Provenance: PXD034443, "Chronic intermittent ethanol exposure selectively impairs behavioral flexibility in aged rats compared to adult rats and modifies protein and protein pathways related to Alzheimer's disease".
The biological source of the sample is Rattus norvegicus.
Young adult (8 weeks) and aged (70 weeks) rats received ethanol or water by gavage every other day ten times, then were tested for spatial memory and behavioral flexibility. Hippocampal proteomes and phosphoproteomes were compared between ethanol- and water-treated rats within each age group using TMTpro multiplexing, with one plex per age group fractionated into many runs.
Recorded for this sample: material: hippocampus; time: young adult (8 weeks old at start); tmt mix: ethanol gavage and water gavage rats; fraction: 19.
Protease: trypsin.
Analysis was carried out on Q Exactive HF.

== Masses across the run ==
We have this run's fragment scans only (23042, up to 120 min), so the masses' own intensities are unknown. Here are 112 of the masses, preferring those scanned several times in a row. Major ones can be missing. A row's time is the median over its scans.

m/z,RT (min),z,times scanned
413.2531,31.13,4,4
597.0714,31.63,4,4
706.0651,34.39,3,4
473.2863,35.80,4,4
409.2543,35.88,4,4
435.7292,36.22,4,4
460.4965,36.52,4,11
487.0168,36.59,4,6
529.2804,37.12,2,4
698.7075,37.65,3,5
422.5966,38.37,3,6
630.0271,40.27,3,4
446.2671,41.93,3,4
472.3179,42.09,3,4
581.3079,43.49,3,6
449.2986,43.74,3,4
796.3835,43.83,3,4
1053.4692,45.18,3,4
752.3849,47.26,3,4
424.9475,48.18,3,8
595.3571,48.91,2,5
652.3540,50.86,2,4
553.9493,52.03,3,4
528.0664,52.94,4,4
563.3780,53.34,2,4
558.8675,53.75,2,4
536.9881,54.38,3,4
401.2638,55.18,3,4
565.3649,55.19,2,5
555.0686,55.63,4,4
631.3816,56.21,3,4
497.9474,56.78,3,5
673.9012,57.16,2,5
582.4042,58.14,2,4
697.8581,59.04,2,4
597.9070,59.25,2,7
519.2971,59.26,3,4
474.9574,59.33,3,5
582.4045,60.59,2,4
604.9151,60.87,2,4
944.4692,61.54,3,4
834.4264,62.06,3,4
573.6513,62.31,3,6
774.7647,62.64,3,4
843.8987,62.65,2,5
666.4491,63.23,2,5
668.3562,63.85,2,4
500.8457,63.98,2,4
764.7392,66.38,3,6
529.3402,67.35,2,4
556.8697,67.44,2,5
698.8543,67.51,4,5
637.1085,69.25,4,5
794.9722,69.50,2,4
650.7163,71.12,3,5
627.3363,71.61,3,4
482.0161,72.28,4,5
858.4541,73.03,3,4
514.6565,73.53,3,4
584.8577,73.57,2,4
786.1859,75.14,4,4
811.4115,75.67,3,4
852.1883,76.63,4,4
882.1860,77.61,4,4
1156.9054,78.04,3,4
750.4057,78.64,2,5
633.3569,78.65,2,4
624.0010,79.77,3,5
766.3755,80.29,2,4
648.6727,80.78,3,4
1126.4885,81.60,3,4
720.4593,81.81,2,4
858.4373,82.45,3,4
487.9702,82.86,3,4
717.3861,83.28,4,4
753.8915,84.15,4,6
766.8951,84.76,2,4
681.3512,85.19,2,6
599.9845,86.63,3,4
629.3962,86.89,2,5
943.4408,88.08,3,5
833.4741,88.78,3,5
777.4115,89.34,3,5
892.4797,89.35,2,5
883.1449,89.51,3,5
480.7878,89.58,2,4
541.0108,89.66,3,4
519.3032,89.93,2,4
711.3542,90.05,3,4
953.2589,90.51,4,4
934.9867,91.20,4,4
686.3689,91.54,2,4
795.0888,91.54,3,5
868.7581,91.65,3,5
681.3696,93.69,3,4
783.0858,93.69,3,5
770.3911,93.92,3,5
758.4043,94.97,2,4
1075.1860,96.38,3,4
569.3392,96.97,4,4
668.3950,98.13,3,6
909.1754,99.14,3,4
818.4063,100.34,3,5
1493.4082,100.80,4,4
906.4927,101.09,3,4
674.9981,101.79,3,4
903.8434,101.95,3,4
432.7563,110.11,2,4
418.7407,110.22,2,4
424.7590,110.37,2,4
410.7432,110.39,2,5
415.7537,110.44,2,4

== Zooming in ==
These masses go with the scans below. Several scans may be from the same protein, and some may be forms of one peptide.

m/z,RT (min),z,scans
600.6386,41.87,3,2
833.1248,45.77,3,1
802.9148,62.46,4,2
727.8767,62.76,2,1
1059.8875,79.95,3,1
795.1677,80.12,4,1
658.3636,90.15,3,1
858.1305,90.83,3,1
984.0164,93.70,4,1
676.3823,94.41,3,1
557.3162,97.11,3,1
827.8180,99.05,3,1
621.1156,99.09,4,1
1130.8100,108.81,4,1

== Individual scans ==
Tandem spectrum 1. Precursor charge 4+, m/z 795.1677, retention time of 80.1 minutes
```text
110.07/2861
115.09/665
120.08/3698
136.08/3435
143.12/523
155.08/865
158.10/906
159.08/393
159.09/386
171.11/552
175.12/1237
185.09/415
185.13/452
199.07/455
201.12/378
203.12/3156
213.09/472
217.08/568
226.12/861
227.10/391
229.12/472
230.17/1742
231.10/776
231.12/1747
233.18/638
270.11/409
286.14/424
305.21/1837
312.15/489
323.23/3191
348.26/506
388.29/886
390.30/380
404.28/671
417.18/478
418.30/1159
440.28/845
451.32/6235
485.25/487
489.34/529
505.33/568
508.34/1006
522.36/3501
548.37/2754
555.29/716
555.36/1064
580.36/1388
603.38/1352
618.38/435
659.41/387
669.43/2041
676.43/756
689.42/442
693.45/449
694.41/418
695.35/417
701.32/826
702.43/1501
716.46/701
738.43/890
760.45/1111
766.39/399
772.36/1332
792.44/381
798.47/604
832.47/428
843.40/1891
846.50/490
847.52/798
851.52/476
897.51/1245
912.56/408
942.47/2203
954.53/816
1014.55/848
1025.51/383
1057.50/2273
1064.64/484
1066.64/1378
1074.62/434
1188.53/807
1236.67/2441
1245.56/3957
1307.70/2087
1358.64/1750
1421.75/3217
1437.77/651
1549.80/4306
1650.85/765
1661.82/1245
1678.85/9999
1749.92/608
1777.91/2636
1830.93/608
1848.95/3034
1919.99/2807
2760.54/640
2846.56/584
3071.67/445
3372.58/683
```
Proposed peptide: [TMTpro]-ALEAAHGPGQANQEVAAMIDTEFAK[TMTpro] - high, 99%
Peak annotations: imm(H) = 110.07, imm(F) = 120.08, internal VA-CO = 143.12, internal GP = 155.08, internal VA = 171.11, internal DT-H2O = 199.07, internal EV-CO = 201.12, internal TE-H2O = 213.09, internal DT = 217.08, internal EV = 229.12, internal TE = 231.10, intact tag = 305.21, a_1+ = 348.26, y_1+ = 451.32, b_2+ = 489.34, y_2-NH3+ = 505.33, y_2+ = 522.36, b_3+ = 618.38, y_3+ = 669.43, b_4+ = 689.42, b_5+ = 760.45, y_4+ = 798.47, b_6+ = 897.51, b_7+ = 954.53, y_6+ = 1014.55, b_10+ = 1236.67, b_11+ = 1307.70, b_12+ = 1421.75, b_13+ = 1549.80, a_14+ = 1650.85, b_14-NH3+ = 1661.82, b_14+ = 1678.85, a_15+ = 1749.92, b_15+ = 1777.91, b_16-H2O+ = 1830.93, b_16+ = 1848.95, b_17+ = 1919.99

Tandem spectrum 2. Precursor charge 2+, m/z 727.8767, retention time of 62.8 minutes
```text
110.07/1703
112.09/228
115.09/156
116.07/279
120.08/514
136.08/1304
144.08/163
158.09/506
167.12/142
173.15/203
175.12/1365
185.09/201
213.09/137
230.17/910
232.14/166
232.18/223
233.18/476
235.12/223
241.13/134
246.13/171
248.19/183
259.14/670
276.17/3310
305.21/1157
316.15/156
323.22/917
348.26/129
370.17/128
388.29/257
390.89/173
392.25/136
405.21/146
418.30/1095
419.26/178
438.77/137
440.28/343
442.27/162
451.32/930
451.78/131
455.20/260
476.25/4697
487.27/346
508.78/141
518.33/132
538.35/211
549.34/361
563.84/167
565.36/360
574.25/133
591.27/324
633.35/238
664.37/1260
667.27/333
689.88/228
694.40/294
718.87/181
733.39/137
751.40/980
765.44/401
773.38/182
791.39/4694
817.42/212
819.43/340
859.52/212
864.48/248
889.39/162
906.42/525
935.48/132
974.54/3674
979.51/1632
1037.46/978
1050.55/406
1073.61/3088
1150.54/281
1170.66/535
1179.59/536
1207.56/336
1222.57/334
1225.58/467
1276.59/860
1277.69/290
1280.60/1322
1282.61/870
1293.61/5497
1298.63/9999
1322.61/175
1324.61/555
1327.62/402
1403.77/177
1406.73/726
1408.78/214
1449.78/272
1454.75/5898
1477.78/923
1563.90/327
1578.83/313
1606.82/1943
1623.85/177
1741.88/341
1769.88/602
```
Proposed peptide: [TMTpro]-LMDSLDAETR - high, 99%
Peak annotations: imm(R-NH3) = 112.09, y_1-NH3+ = 158.09, y_1+ = 175.12, y_2-NH3+ = 259.14, y_2+ = 276.17, intact tag = 305.21, internal DSL = 316.15, y_3+ = 405.21, b_1+ = 418.30, y_4+ = 476.25, b_2+ = 549.34, y_5-NH3+ = 574.25, y_5+ = 591.27, b_3+ = 664.37, p-H2O++ = 718.87, b_4-H2O+ = 733.39, b_4+ = 751.40, y_7-H2O+ = 773.38, y_7+ = 791.39, b_5+ = 864.48, y_8-NH3+ = 889.39, y_8+ = 906.42, b_6+ = 979.51, y_9+ = 1037.46, b_7+ = 1050.55, b_8+ = 1179.59, p+ = 1454.75

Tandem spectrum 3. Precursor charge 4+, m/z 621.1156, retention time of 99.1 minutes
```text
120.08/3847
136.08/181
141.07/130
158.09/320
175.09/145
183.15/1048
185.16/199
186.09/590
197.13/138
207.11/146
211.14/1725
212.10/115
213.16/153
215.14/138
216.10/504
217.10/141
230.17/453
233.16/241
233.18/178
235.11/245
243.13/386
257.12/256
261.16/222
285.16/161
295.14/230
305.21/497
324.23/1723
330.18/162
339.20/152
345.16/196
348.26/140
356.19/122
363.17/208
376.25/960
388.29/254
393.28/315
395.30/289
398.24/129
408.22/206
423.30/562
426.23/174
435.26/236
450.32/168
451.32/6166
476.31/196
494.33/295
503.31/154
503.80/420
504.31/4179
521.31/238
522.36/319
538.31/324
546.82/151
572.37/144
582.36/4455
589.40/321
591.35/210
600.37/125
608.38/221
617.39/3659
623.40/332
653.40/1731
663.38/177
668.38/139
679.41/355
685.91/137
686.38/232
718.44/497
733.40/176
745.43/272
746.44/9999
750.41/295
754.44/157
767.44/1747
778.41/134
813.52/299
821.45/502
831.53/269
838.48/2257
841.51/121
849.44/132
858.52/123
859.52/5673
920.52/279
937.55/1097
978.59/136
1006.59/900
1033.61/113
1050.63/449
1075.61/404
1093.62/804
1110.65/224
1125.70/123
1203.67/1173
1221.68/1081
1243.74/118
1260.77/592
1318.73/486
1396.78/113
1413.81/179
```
Proposed peptide: [TMTpro]-AQLELFSQPLLVANAMK[TMTpro] - high, 99%
Peak annotations: imm(F) = 120.08, internal AN-CO = 158.09, internal PL-CO = 183.15, internal LV-CO = 185.16, internal AN = 186.09, internal FS-CO = 207.11, internal PL = 211.14, internal LV = 213.16, internal LE-CO = 215.14, internal SQ = 216.10, internal FS-H2O = 217.10, internal LF-CO = 233.16, internal FS = 235.11, internal LE = 243.13, internal ANA = 257.12, internal LF = 261.16, internal VAN = 285.16, intact tag = 305.21, internal PLL = 324.23, internal QPL = 339.20, internal FSQ-H2O = 345.16, a_1+ = 348.26, internal VANA = 356.19, internal FSQ = 363.17, b_1+ = 376.25, internal LVAN = 398.24, internal PLLV = 423.30, internal SQPL = 426.23, y_1+ = 451.32, a_2+ = 476.31, internal PLLVA = 494.33, b_2+ = 504.31, y_2+ = 582.36, a_3+ = 589.40, b_3-NH3+ = 600.37, internal PLLVAN = 608.38, b_3+ = 617.39, y_3+ = 653.40, a_4+ = 718.44, b_4+ = 746.44, y_4-NH3+ = 750.41, y_4+ = 767.44, y_5-NH3+ = 821.45, a_5+ = 831.53, y_5+ = 838.48, b_5-H2O+ = 841.51, b_5+ = 859.52, y_6-NH3+ = 920.52, y_6+ = 937.55, a_6+ = 978.59, b_6+ = 1006.59, y_7-NH3+ = 1033.61, y_7+ = 1050.63, b_7-H2O+ = 1075.61, b_7+ = 1093.62, b_8-H2O+ = 1203.67, b_8+ = 1221.68, y_9-NH3+ = 1243.74, y_9+ = 1260.77, b_9+ = 1318.73, b_10-H2O+ = 1413.81

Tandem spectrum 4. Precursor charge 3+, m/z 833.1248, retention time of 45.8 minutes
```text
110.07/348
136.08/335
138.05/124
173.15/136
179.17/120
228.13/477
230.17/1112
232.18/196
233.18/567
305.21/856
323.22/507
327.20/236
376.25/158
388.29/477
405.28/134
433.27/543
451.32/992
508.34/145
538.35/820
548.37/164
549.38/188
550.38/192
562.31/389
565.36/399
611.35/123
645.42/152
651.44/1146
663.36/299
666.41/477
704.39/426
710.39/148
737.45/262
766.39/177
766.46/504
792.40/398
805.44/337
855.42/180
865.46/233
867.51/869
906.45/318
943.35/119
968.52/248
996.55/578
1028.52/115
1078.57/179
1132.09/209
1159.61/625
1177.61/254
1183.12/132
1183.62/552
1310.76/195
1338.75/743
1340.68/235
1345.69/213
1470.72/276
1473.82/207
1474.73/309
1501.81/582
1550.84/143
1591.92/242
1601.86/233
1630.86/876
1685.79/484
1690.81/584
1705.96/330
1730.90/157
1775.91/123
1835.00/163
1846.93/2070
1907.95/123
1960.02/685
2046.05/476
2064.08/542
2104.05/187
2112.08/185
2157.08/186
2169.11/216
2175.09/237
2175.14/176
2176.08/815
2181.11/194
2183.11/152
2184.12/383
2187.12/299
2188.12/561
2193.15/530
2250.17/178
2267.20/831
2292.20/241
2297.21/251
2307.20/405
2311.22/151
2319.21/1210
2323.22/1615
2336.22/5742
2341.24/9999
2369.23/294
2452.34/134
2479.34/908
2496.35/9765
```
Proposed peptide: [TMTpro]-QETENK[TMTpro]YETDLSK[TMTpro] - high, 99%
Peak annotations: imm(Y) = 136.08, intact tag = 305.21, a_1+ = 405.28, b_1+ = 433.27, y_1+ = 451.32, y_2+ = 538.35, b_2+ = 562.31, y_3+ = 651.44, b_3+ = 663.36, y_4+ = 766.46, b_4+ = 792.40, y_5+ = 867.51, b_5+ = 906.45, y_6+ = 996.55, y_7+ = 1159.61, a_6+ = 1310.76, b_6+ = 1338.75, a_7+ = 1473.82, b_7+ = 1501.81, y_8+ = 1591.92, b_8+ = 1630.86, y_9+ = 1705.96, y_10+ = 1835.00, b_10+ = 1846.93, b_11+ = 1960.02

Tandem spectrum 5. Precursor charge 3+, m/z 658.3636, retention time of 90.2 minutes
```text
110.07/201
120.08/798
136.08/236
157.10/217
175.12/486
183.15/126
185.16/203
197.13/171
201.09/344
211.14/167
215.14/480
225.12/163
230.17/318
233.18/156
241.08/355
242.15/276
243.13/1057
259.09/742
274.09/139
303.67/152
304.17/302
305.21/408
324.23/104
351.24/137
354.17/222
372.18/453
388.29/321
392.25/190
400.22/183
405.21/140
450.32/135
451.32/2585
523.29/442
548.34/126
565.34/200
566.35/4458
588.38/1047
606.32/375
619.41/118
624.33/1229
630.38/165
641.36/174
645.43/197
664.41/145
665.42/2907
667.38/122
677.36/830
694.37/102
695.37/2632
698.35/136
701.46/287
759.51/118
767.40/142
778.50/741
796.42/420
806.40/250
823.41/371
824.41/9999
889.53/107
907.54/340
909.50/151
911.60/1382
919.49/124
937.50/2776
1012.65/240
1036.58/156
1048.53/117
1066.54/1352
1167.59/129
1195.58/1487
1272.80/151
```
Proposed peptide: [TMTpro]-SMTAELEELVDK[TMTpro] - high, 99%
Peak annotations: internal AE = 201.09, internal EL-CO = 215.14, internal EL-H2O = 225.12, internal EE-H2O = 241.08, internal EL = 243.13, internal EE = 259.09, intact tag = 305.21, internal ELE-H2O = 354.17, internal ELE = 372.18, b_1+ = 392.25, y_1+ = 451.32, b_2+ = 523.29, y_2-H2O+ = 548.34, y_2+ = 566.35, b_3-H2O+ = 606.32, b_3+ = 624.33, y_3+ = 665.42, a_4+ = 667.38, b_4-H2O+ = 677.36, b_4+ = 695.37, y_4+ = 778.50, a_5+ = 796.42, b_5-H2O+ = 806.40, b_5+ = 824.41, y_5-H2O+ = 889.53, y_5+ = 907.54, a_6+ = 909.50, b_6-H2O+ = 919.49, b_6+ = 937.50, y_6+ = 1036.58, b_7-H2O+ = 1048.53, b_7+ = 1066.54, a_8+ = 1167.59, b_8+ = 1195.58

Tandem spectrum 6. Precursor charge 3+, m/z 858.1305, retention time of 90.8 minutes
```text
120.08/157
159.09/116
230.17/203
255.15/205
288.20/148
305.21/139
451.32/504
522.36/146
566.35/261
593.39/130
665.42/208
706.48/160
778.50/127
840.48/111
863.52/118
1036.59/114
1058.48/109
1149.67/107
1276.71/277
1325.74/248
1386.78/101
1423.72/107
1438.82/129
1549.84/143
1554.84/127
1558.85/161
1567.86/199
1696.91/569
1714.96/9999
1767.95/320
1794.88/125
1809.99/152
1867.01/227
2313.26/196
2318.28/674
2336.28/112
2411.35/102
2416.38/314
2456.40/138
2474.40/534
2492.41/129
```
Proposed peptide: [TMTpro]-SK[TMTpro]S[Phospho]MTAELEELVDK[TMTpro] - low, 40%; [TMTpro]-SK[TMTpro]SMT[Phospho]AELEELVDK[TMTpro] - very low, 35%; [TMTpro]-S[Phospho]K[TMTpro]SMTAELEELVDK[TMTpro] - very low, 20%
Peak annotations (best match): intact tag = 305.21, y_1+ = 451.32, y_2+ = 566.35, y_3+ = 665.42, y_4+ = 778.50, y_6+ = 1036.59, y_7+ = 1149.67, b_7-H3PO4+ = 1325.74, b_7+ = 1423.72, b_8-H3PO4+ = 1438.82, b_9-H3PO4+ = 1567.86, b_10-H3PO4+ = 1696.91, b_10+ = 1794.88, b_11-H3PO4+ = 1809.99

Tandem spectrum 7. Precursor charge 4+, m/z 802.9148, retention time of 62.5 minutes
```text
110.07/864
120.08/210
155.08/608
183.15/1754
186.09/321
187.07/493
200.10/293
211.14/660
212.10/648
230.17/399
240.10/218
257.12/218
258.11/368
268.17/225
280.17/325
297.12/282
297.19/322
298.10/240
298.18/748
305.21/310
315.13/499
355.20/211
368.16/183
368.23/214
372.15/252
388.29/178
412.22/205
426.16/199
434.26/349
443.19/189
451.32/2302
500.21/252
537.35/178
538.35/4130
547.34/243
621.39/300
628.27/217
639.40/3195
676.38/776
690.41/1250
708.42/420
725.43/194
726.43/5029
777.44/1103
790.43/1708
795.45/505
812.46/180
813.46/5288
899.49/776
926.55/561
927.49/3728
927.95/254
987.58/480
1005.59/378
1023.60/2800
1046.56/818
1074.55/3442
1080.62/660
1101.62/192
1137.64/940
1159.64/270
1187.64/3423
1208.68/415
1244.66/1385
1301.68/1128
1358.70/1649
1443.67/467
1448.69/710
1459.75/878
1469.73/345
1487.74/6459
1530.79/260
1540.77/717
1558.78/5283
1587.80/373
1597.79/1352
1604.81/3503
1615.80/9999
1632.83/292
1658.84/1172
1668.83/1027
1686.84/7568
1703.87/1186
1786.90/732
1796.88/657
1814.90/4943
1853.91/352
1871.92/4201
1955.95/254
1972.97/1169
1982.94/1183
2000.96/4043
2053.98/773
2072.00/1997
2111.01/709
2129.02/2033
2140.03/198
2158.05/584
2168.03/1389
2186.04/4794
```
Proposed peptide: [TMTpro]-ELENHFLGGGEAGAQGEAGGPLSSTSK[TMTpro] - high, 99%
Peak annotations: imm(H) = 110.07, imm(F) = 120.08, internal GP = 155.08, internal PL-CO = 183.15, internal QG = 186.09, internal GE = 187.07, internal AQ = 200.10, internal PL = 211.14, internal GGP = 212.10, internal GEA-H2O = 240.10, internal GAQ = 257.12, internal GEA = 258.11, internal GPL = 268.17, internal PLS-H2O = 280.17, internal QGE-H2O = 297.12, internal PLS = 298.18, intact tag = 305.21, internal QGE = 315.13, internal GPLS = 355.20, b_1+ = 434.26, y_1+ = 451.32, y_2+ = 538.35, b_2+ = 547.34, y_3-H2O+ = 621.39, y_3+ = 639.40, b_3+ = 676.38, y_4-H2O+ = 708.42, y_4+ = 726.43, b_4+ = 790.43, y_5-H2O+ = 795.45, y_5+ = 813.46, a_5+ = 899.49, y_6+ = 926.55, b_5+ = 927.49, b_16-NH3++ = 927.95, y_7-H2O+ = 1005.59, y_7+ = 1023.60, a_6+ = 1046.56, b_6+ = 1074.55, y_8+ = 1080.62, y_9+ = 1137.64, a_7+ = 1159.64, b_7+ = 1187.64, y_10+ = 1208.68, b_8+ = 1244.66, b_9+ = 1301.68, b_10+ = 1358.70, a_11+ = 1459.75, b_11-H2O+ = 1469.73, b_11+ = 1487.74, a_12+ = 1530.79, b_12-H2O+ = 1540.77, b_12+ = 1558.78, a_13+ = 1587.80, b_13-H2O+ = 1597.79, p++ = 1604.81, b_13+ = 1615.80, a_14+ = 1658.84, b_14-H2O+ = 1668.83, b_14+ = 1686.84, a_15+ = 1786.90, b_15-H2O+ = 1796.88, b_15+ = 1814.90, b_16-H2O+ = 1853.91, b_16+ = 1871.92, a_17+ = 1972.97, b_17-H2O+ = 1982.94, b_17+ = 2000.96, b_18-H2O+ = 2053.98, b_18+ = 2072.00, b_19-H2O+ = 2111.01, b_19+ = 2129.02, a_20+ = 2158.05, b_20-H2O+ = 2168.03, b_20+ = 2186.04

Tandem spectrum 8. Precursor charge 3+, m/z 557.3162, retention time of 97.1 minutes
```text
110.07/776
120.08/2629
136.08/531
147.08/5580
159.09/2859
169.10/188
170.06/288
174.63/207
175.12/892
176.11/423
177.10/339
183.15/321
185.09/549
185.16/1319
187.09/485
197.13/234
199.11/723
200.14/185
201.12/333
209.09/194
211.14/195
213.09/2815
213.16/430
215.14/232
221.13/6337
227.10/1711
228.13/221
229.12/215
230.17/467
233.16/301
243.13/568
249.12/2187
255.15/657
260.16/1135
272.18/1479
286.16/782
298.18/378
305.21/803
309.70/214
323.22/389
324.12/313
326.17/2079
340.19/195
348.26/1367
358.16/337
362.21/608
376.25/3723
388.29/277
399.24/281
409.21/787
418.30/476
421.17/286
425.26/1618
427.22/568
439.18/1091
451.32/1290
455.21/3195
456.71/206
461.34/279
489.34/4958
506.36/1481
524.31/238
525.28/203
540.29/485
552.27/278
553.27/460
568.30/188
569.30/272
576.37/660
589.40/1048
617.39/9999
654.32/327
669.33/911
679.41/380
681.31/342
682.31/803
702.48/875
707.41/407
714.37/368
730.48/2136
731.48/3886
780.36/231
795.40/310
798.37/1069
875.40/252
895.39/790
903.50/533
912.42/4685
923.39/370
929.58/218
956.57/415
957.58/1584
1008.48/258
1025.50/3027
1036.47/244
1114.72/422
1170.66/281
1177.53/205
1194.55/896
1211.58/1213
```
Proposed peptide: [TMTpro]-ALQLPEPDLEIQ - high, 99%
Peak annotations: y_1+ = 147.08, y_2-NH3+ = 243.13, y_2+ = 260.16, intact tag = 305.21, internal PDL = 326.17, internal LPE = 340.19, a_1+ = 348.26, internal DLE = 358.16, b_1+ = 376.25, internal PEPD = 439.18, internal EPDL = 455.21, a_2+ = 461.34, b_2+ = 489.34, internal PEPDL = 552.27, internal PDLEI = 568.30, a_3+ = 589.40, b_3+ = 617.39, internal PEPDLE = 681.31, a_4+ = 702.48, y_6+ = 714.37, b_4+ = 730.48, b_6+ = 956.57

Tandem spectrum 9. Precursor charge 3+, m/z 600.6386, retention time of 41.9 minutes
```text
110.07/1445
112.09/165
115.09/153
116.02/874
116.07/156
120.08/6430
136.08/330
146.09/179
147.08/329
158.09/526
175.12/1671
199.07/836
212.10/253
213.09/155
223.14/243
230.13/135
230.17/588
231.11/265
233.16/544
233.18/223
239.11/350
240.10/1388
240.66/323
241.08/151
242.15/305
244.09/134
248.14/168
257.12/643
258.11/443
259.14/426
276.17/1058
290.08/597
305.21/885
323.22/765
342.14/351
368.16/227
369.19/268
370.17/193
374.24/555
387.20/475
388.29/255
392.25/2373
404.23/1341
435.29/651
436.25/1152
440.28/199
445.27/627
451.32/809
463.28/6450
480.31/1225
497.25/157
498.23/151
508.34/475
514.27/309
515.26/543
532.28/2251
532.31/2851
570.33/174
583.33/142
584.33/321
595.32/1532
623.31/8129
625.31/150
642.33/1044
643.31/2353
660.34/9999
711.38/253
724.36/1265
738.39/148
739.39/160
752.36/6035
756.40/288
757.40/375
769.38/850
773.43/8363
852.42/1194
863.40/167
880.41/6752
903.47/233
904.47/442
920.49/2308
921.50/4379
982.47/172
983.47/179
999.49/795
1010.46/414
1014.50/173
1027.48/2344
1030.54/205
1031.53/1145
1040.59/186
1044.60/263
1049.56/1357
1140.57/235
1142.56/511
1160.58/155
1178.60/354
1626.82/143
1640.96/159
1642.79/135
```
Proposed peptide: [TMTpro]-SAC[Carbamidomethyl]EQFIQQQTR - high, 99%
Peak annotations: imm(R-NH3) = 112.09, imm(F) = 120.08, y_1-NH3+ = 158.09, y_1+ = 175.12, internal EQ-H2O = 240.10, internal IQ = 242.15, internal QQ = 257.12, internal EQ = 258.11, y_2-NH3+ = 259.14, y_2+ = 276.17, internal C[Carbamidomethyl]E = 290.08, intact tag = 305.21, y_3-NH3+ = 387.20, b_1+ = 392.25, y_3+ = 404.23, a_2+ = 435.29, b_2-H2O+ = 445.27, b_2+ = 463.28, y_4-H2O+ = 514.27, y_4-NH3+ = 515.26, y_4+ = 532.28, a_3+ = 595.32, b_3+ = 623.31, y_5-H2O+ = 642.33, y_5-NH3+ = 643.31, y_5+ = 660.34, a_4+ = 724.36, b_4+ = 752.36, y_6-NH3+ = 756.40, y_6+ = 773.43, a_5+ = 852.42, b_5+ = 880.41, y_7-NH3+ = 903.47, y_7+ = 920.49, a_6+ = 999.49, b_6-NH3+ = 1010.46, b_6+ = 1027.48, y_8-H2O+ = 1030.54, y_8-NH3+ = 1031.53, b_7+ = 1140.57, y_9-NH3+ = 1160.58

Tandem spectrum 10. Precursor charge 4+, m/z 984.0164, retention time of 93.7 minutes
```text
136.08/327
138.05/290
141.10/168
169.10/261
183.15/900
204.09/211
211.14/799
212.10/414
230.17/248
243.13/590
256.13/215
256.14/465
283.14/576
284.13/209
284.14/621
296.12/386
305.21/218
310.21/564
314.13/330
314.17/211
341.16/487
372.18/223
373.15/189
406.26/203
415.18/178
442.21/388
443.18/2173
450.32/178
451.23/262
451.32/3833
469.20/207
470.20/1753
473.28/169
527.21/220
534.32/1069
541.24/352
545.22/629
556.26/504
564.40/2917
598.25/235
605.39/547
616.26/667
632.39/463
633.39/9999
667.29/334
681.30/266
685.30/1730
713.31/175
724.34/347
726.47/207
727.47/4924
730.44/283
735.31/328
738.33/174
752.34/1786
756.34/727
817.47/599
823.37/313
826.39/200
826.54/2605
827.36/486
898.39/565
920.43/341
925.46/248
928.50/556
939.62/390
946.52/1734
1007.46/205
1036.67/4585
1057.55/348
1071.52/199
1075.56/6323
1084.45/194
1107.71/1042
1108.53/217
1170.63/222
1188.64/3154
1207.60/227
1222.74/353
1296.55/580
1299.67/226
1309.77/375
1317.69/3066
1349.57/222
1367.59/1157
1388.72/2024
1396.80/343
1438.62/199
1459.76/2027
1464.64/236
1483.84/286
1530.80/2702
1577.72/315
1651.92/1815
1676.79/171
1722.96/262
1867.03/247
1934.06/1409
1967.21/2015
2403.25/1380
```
Proposed peptide: [TMTpro]-TQVPSEELEAAAPWGEPNAPASSSDAPIVYLK[TMTpro] - high, 99%
Peak annotations: imm(Y) = 136.08, internal AP-CO = 141.10, internal AP = 169.10, internal PI-CO = 183.15, internal PI = 211.14, internal PN = 212.10, internal EL = 243.13, internal PAS = 256.13, internal PW-CO = 256.14, internal PNA = 283.14, internal PW = 284.14, internal PSE-H2O = 296.12, intact tag = 305.21, internal PIV = 310.21, internal PSE = 314.13, internal LEA = 314.17, internal PWG = 341.16, internal EEL = 372.18, internal WGE = 373.15, b_1+ = 406.26, internal PSEE = 443.18, internal PNAPA = 451.23, y_1+ = 451.32, internal PWGE = 470.20, internal PIVY = 473.28, b_2+ = 534.32, internal PASSSD = 545.22, internal PSEEL = 556.26, y_2+ = 564.40, a_3+ = 605.39, b_3+ = 633.39, internal PWGEPN = 681.30, internal PSEELE = 685.30, y_3+ = 727.47, b_4+ = 730.44, b_5+ = 817.47, y_4+ = 826.54, b_6-H2O+ = 928.50, y_5+ = 939.62, b_6+ = 946.52, y_6+ = 1036.67, b_7-H2O+ = 1057.55, b_7+ = 1075.56, y_7+ = 1107.71, b_8-H2O+ = 1170.63, b_8+ = 1188.64, y_8+ = 1222.74, b_9-H2O+ = 1299.67, y_9+ = 1309.77, b_9+ = 1317.69, b_10+ = 1388.72, y_10+ = 1396.80, b_11+ = 1459.76, y_11+ = 1483.84, b_12+ = 1530.80, y_13+ = 1651.92, y_14+ = 1722.96, y_16+ = 1934.06, y_20+ = 2403.25

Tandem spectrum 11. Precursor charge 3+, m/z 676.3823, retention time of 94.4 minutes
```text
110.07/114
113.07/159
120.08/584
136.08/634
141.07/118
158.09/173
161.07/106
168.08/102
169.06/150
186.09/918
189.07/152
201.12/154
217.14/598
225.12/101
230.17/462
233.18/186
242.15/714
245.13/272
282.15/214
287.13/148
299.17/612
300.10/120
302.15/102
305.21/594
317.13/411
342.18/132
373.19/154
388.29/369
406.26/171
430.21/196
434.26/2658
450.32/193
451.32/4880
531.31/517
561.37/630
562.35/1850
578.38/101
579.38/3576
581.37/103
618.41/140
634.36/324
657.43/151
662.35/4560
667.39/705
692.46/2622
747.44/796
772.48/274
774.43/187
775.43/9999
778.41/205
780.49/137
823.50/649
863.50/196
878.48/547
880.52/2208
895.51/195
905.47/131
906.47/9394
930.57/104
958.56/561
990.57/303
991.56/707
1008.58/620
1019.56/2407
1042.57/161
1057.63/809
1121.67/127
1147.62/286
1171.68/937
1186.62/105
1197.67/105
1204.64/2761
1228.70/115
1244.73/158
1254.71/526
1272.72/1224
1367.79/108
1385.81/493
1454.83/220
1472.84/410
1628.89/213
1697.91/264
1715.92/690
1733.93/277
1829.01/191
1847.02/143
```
Proposed peptide: [TMTpro]-EPMLMIQGMLQK[TMTpro] - high, 99%
Peak annotations: internal QG-CO = 158.09, internal GM-CO = 161.07, internal QG = 186.09, internal GM = 189.07, internal ML-CO = 217.14, internal IQ = 242.15, internal ML = 245.13, internal IQG = 299.17, internal GML = 302.15, intact tag = 305.21, internal QGM = 317.13, internal PML = 342.18, internal MIQ = 373.19, a_1+ = 406.26, internal MIQG = 430.21, b_1+ = 434.26, y_1+ = 451.32, b_2+ = 531.31, y_2-H2O+ = 561.37, y_2-NH3+ = 562.35, y_2+ = 579.38, a_3+ = 634.36, b_3+ = 662.35, y_3+ = 692.46, a_4+ = 747.44, b_4+ = 775.43, y_4+ = 823.50, y_5-NH3+ = 863.50, a_5+ = 878.48, y_5+ = 880.52, b_5+ = 906.47, y_6-NH3+ = 991.56, y_6+ = 1008.58, b_6+ = 1019.56, y_7+ = 1121.67, b_7+ = 1147.62, b_8-H2O+ = 1186.62, b_8+ = 1204.64

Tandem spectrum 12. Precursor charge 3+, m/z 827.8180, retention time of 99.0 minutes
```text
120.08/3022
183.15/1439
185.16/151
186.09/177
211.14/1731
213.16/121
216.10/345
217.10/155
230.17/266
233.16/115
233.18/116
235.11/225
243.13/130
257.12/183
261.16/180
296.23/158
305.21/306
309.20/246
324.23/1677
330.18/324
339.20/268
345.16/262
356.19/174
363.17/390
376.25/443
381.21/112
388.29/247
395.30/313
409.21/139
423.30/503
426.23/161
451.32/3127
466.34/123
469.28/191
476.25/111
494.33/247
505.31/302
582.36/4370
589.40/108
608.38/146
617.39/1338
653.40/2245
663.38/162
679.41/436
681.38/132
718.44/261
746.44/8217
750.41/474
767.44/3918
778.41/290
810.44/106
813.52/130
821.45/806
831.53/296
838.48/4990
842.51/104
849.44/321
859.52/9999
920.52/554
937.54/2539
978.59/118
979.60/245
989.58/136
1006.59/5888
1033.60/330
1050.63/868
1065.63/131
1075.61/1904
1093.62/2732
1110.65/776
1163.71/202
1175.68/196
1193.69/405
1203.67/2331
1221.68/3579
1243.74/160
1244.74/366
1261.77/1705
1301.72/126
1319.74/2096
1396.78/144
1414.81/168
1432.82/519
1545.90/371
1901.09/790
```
The same neutral mass as scan 3, at another charge and at about the same time. The peaks in common include that scan's b_8+, y_1+, y_2+, y_3+, y_4+, y_5+, y_6+ and y_7+.
Proposed peptide: [TMTpro]-AQLELFSQPLLVANAMK[TMTpro] - high, 99%
Peak annotations: imm(F) = 120.08, internal PL-CO = 183.15, internal LV-CO = 185.16, internal AN = 186.09, internal PL = 211.14, internal LV = 213.16, internal SQ = 216.10, internal FS-H2O = 217.10, internal LF-CO = 233.16, internal FS = 235.11, internal LE = 243.13, internal ANA = 257.12, internal LF = 261.16, intact tag = 305.21, internal PLL = 324.23, internal QPL = 339.20, internal FSQ-H2O = 345.16, internal VANA = 356.19, internal FSQ = 363.17, b_1+ = 376.25, internal PLLV = 423.30, internal SQPL = 426.23, y_1+ = 451.32, y_6++ = 469.28, internal LFSQ = 476.25, internal PLLVA = 494.33, y_2+ = 582.36, a_3+ = 589.40, internal PLLVAN = 608.38, b_3+ = 617.39, y_3+ = 653.40, a_4+ = 718.44, b_4+ = 746.44, y_4-NH3+ = 750.41, y_4+ = 767.44, y_5-NH3+ = 821.45, a_5+ = 831.53, y_5+ = 838.48, b_5+ = 859.52, y_6-NH3+ = 920.52, y_6+ = 937.54, a_6+ = 978.59, b_6+ = 1006.59, y_7-NH3+ = 1033.60, y_7+ = 1050.63, a_7+ = 1065.63, b_7-H2O+ = 1075.61, b_7+ = 1093.62, y_8+ = 1163.71, a_8+ = 1193.69, b_8-H2O+ = 1203.67, b_8+ = 1221.68, y_9-NH3+ = 1243.74

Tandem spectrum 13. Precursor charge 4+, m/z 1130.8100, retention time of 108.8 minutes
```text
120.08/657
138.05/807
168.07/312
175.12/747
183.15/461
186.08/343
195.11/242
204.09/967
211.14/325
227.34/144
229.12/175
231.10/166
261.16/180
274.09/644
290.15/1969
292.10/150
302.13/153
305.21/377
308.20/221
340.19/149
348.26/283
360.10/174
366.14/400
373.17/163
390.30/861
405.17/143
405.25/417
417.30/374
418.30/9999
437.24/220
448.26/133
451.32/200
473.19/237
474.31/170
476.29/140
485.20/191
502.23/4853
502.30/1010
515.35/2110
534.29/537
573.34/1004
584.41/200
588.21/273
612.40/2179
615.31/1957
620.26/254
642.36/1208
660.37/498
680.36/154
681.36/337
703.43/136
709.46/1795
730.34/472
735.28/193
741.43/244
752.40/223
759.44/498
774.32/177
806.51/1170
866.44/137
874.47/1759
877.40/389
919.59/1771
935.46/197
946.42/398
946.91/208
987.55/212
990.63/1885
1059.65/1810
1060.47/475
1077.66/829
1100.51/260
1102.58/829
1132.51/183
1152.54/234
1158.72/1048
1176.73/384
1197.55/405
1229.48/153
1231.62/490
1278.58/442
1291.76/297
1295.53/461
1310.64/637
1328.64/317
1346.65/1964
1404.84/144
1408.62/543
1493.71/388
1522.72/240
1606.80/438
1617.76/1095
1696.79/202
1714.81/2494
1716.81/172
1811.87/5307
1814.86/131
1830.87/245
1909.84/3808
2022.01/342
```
Proposed peptide: [TMTpro]-IPPPPLASVDLDEDFLFTEPLPPPLEFANS[Phospho]FDIPDDR - high, 98%
Peak annotations: imm(F) = 120.08, y_1+ = 175.12, internal PL-CO = 183.15, internal PP = 195.11, internal PL = 211.14, internal DL = 229.12, internal TE = 231.10, internal FL = 261.16, y_2+ = 290.15, internal SVD = 302.13, intact tag = 305.21, internal PPL = 308.20, internal EPL = 340.19, internal DED = 360.10, internal ASVD = 373.17, a_1+ = 390.30, y_3+ = 405.17, internal PPPL = 405.25, b_1+ = 418.30, internal EPLP = 437.24, internal DLDE = 473.19, internal PPPLA = 476.29, y_4-NH3+ = 485.20, y_4+ = 502.23, internal PPPPL = 502.30, b_2+ = 515.35, internal PPPLE = 534.29, internal PPPPLA = 573.34, a_3+ = 584.41, b_3+ = 612.40, y_5+ = 615.31, internal PPPLEF = 681.36, b_4+ = 709.46, y_6+ = 730.34, b_5+ = 806.51, y_7+ = 877.40, b_6+ = 919.59, y_8-H3PO4+ = 946.42, y_16-NH3++ = 946.91, b_7+ = 990.63, b_8-H2O+ = 1059.65, y_9-H3PO4+ = 1060.47, b_8+ = 1077.66, b_9-H2O+ = 1158.72, b_9+ = 1176.73, y_10+ = 1229.48, y_11-H3PO4+ = 1278.58, b_10+ = 1291.76, b_11+ = 1404.84, y_14-H3PO4+ = 1617.76, y_15-H3PO4+ = 1714.81, y_30-H3PO4++ = 1716.81, y_16-H3PO4+ = 1811.87, y_16+ = 1909.84, y_18-H3PO4+ = 2022.01

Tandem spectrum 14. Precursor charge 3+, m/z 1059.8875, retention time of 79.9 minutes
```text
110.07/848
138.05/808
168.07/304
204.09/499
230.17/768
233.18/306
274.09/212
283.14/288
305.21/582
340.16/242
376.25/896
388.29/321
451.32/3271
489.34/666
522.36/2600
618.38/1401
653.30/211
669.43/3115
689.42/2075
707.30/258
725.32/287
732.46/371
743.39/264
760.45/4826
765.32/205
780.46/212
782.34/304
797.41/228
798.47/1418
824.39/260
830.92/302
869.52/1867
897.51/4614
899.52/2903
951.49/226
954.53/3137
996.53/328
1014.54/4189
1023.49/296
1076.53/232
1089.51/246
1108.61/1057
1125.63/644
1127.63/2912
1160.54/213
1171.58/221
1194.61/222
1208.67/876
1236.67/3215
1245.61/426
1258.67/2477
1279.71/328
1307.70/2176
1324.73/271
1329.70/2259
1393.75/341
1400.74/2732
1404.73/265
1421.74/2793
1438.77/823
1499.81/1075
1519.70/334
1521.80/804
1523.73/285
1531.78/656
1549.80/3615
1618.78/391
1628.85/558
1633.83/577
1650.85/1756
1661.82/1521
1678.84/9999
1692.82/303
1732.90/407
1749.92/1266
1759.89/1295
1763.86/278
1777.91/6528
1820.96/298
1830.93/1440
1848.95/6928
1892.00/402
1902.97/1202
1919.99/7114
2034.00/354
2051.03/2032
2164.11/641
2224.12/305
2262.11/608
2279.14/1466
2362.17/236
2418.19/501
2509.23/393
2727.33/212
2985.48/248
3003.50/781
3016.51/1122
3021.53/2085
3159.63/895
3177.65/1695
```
The same neutral mass as scan 1, at another charge and at about the same time. Shared peaks include scan 1's b_15+, b_16+, b_17+, y_1+, y_2+, y_3+, y_4+ and y_6+.
Proposed peptide: [TMTpro]-ALEAAHGPGQANQEVAAMIDTEFAK[TMTpro] - high, 99%
Peak annotations: imm(H) = 110.07, internal PGQ = 283.14, intact tag = 305.21, internal GPGQ = 340.16, b_1+ = 376.25, y_1+ = 451.32, b_2+ = 489.34, y_2+ = 522.36, b_3+ = 618.38, y_3+ = 669.43, b_4+ = 689.42, a_5+ = 732.46, b_5+ = 760.45, y_4-H2O+ = 780.46, y_4+ = 798.47, b_14-H2O++ = 830.92, a_6+ = 869.52, b_6+ = 897.51, y_5+ = 899.52, b_17-H2O++ = 951.49, b_7+ = 954.53, y_6-H2O+ = 996.53, y_6+ = 1014.54, b_9+ = 1108.61, y_7+ = 1127.63, a_10+ = 1208.67, b_10+ = 1236.67, y_8+ = 1258.67, a_11+ = 1279.71, b_11+ = 1307.70, y_9+ = 1329.70, a_12+ = 1393.75, y_10+ = 1400.74, b_12-NH3+ = 1404.73, b_12+ = 1421.74, y_11+ = 1499.81, a_13+ = 1521.80, b_13-H2O+ = 1531.78, b_13+ = 1549.80, y_12+ = 1628.85, a_14+ = 1650.85, b_14-NH3+ = 1661.82, b_14+ = 1678.84, a_15+ = 1749.92, b_15-H2O+ = 1759.89, b_15+ = 1777.91, a_16+ = 1820.96, b_16-H2O+ = 1830.93, b_16+ = 1848.95, a_17+ = 1892.00, b_17-NH3+ = 1902.97, b_17+ = 1919.99, b_18-NH3+ = 2034.00, b_18+ = 2051.03, b_19+ = 2164.11, y_18+ = 2224.12, b_20-NH3+ = 2262.11, b_20+ = 2279.14, b_21-H2O+ = 2362.17, y_20+ = 2418.19, b_22+ = 2509.23, b_24+ = 2727.33, p+ = 3177.65

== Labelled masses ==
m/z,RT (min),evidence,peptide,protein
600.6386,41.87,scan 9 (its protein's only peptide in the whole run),[TMTpro]-SAC[Carbamidomethyl]EQFIQQQTR,Cog3 (rests on one peptide)
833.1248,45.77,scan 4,[TMTpro]-QETENK[TMTpro]YETDLSK[TMTpro],Shank2
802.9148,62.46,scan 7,[TMTpro]-ELENHFLGGGEAGAQGEAGGPLSSTSK[TMTpro],Shank2
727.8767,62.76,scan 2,[TMTpro]-LMDSLDAETR,Mipep
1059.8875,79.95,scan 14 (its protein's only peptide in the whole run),[TMTpro]-ALEAAHGPGQANQEVAAMIDTEFAK[TMTpro],Tab1 (rests on one peptide)
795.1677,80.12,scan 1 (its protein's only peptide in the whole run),[TMTpro]-ALEAAHGPGQANQEVAAMIDTEFAK[TMTpro],Tab1 (rests on one peptide)
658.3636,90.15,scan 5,[TMTpro]-SMTAELEELVDK[TMTpro],a variant or close relative of Shank2
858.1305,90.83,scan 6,[TMTpro]-SK[TMTpro]S[Phospho]MTAELEELVDK[TMTpro] (site uncertain),a variant or close relative of Shank2
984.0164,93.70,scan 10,[TMTpro]-TQVPSEELEAAAPWGEPNAPASSSDAPIVYLK[TMTpro],Dgkg
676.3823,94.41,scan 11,[TMTpro]-EPMLMIQGMLQK[TMTpro],Mipep
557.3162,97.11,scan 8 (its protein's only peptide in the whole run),[TMTpro]-ALQLPEPDLEIQ,Tmem126a (rests on one peptide)
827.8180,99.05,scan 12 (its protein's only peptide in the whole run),[TMTpro]-AQLELFSQPLLVANAMK[TMTpro],Hycc2 (rests on one peptide)
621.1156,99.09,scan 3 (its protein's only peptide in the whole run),[TMTpro]-AQLELFSQPLLVANAMK[TMTpro],Hycc2 (rests on one peptide)
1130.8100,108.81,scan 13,[TMTpro]-IPPPPLASVDLDEDFLFTEPLPPPLEFANS[Phospho]FDIPDDR,Shank2

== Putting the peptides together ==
- Scans 2 and 11: 2 peptides of Mitochondrial intermediate peptidase (Mipep, Q01992). These scans cover residues 169-178 and 672-683 of its 710 residues.
- Scans 4, 5, 6, 7 and 13: 5 peptides of SH3 and multiple ankyrin repeat domains protein 2 (Shank2, Q9QX74) or of its close relatives.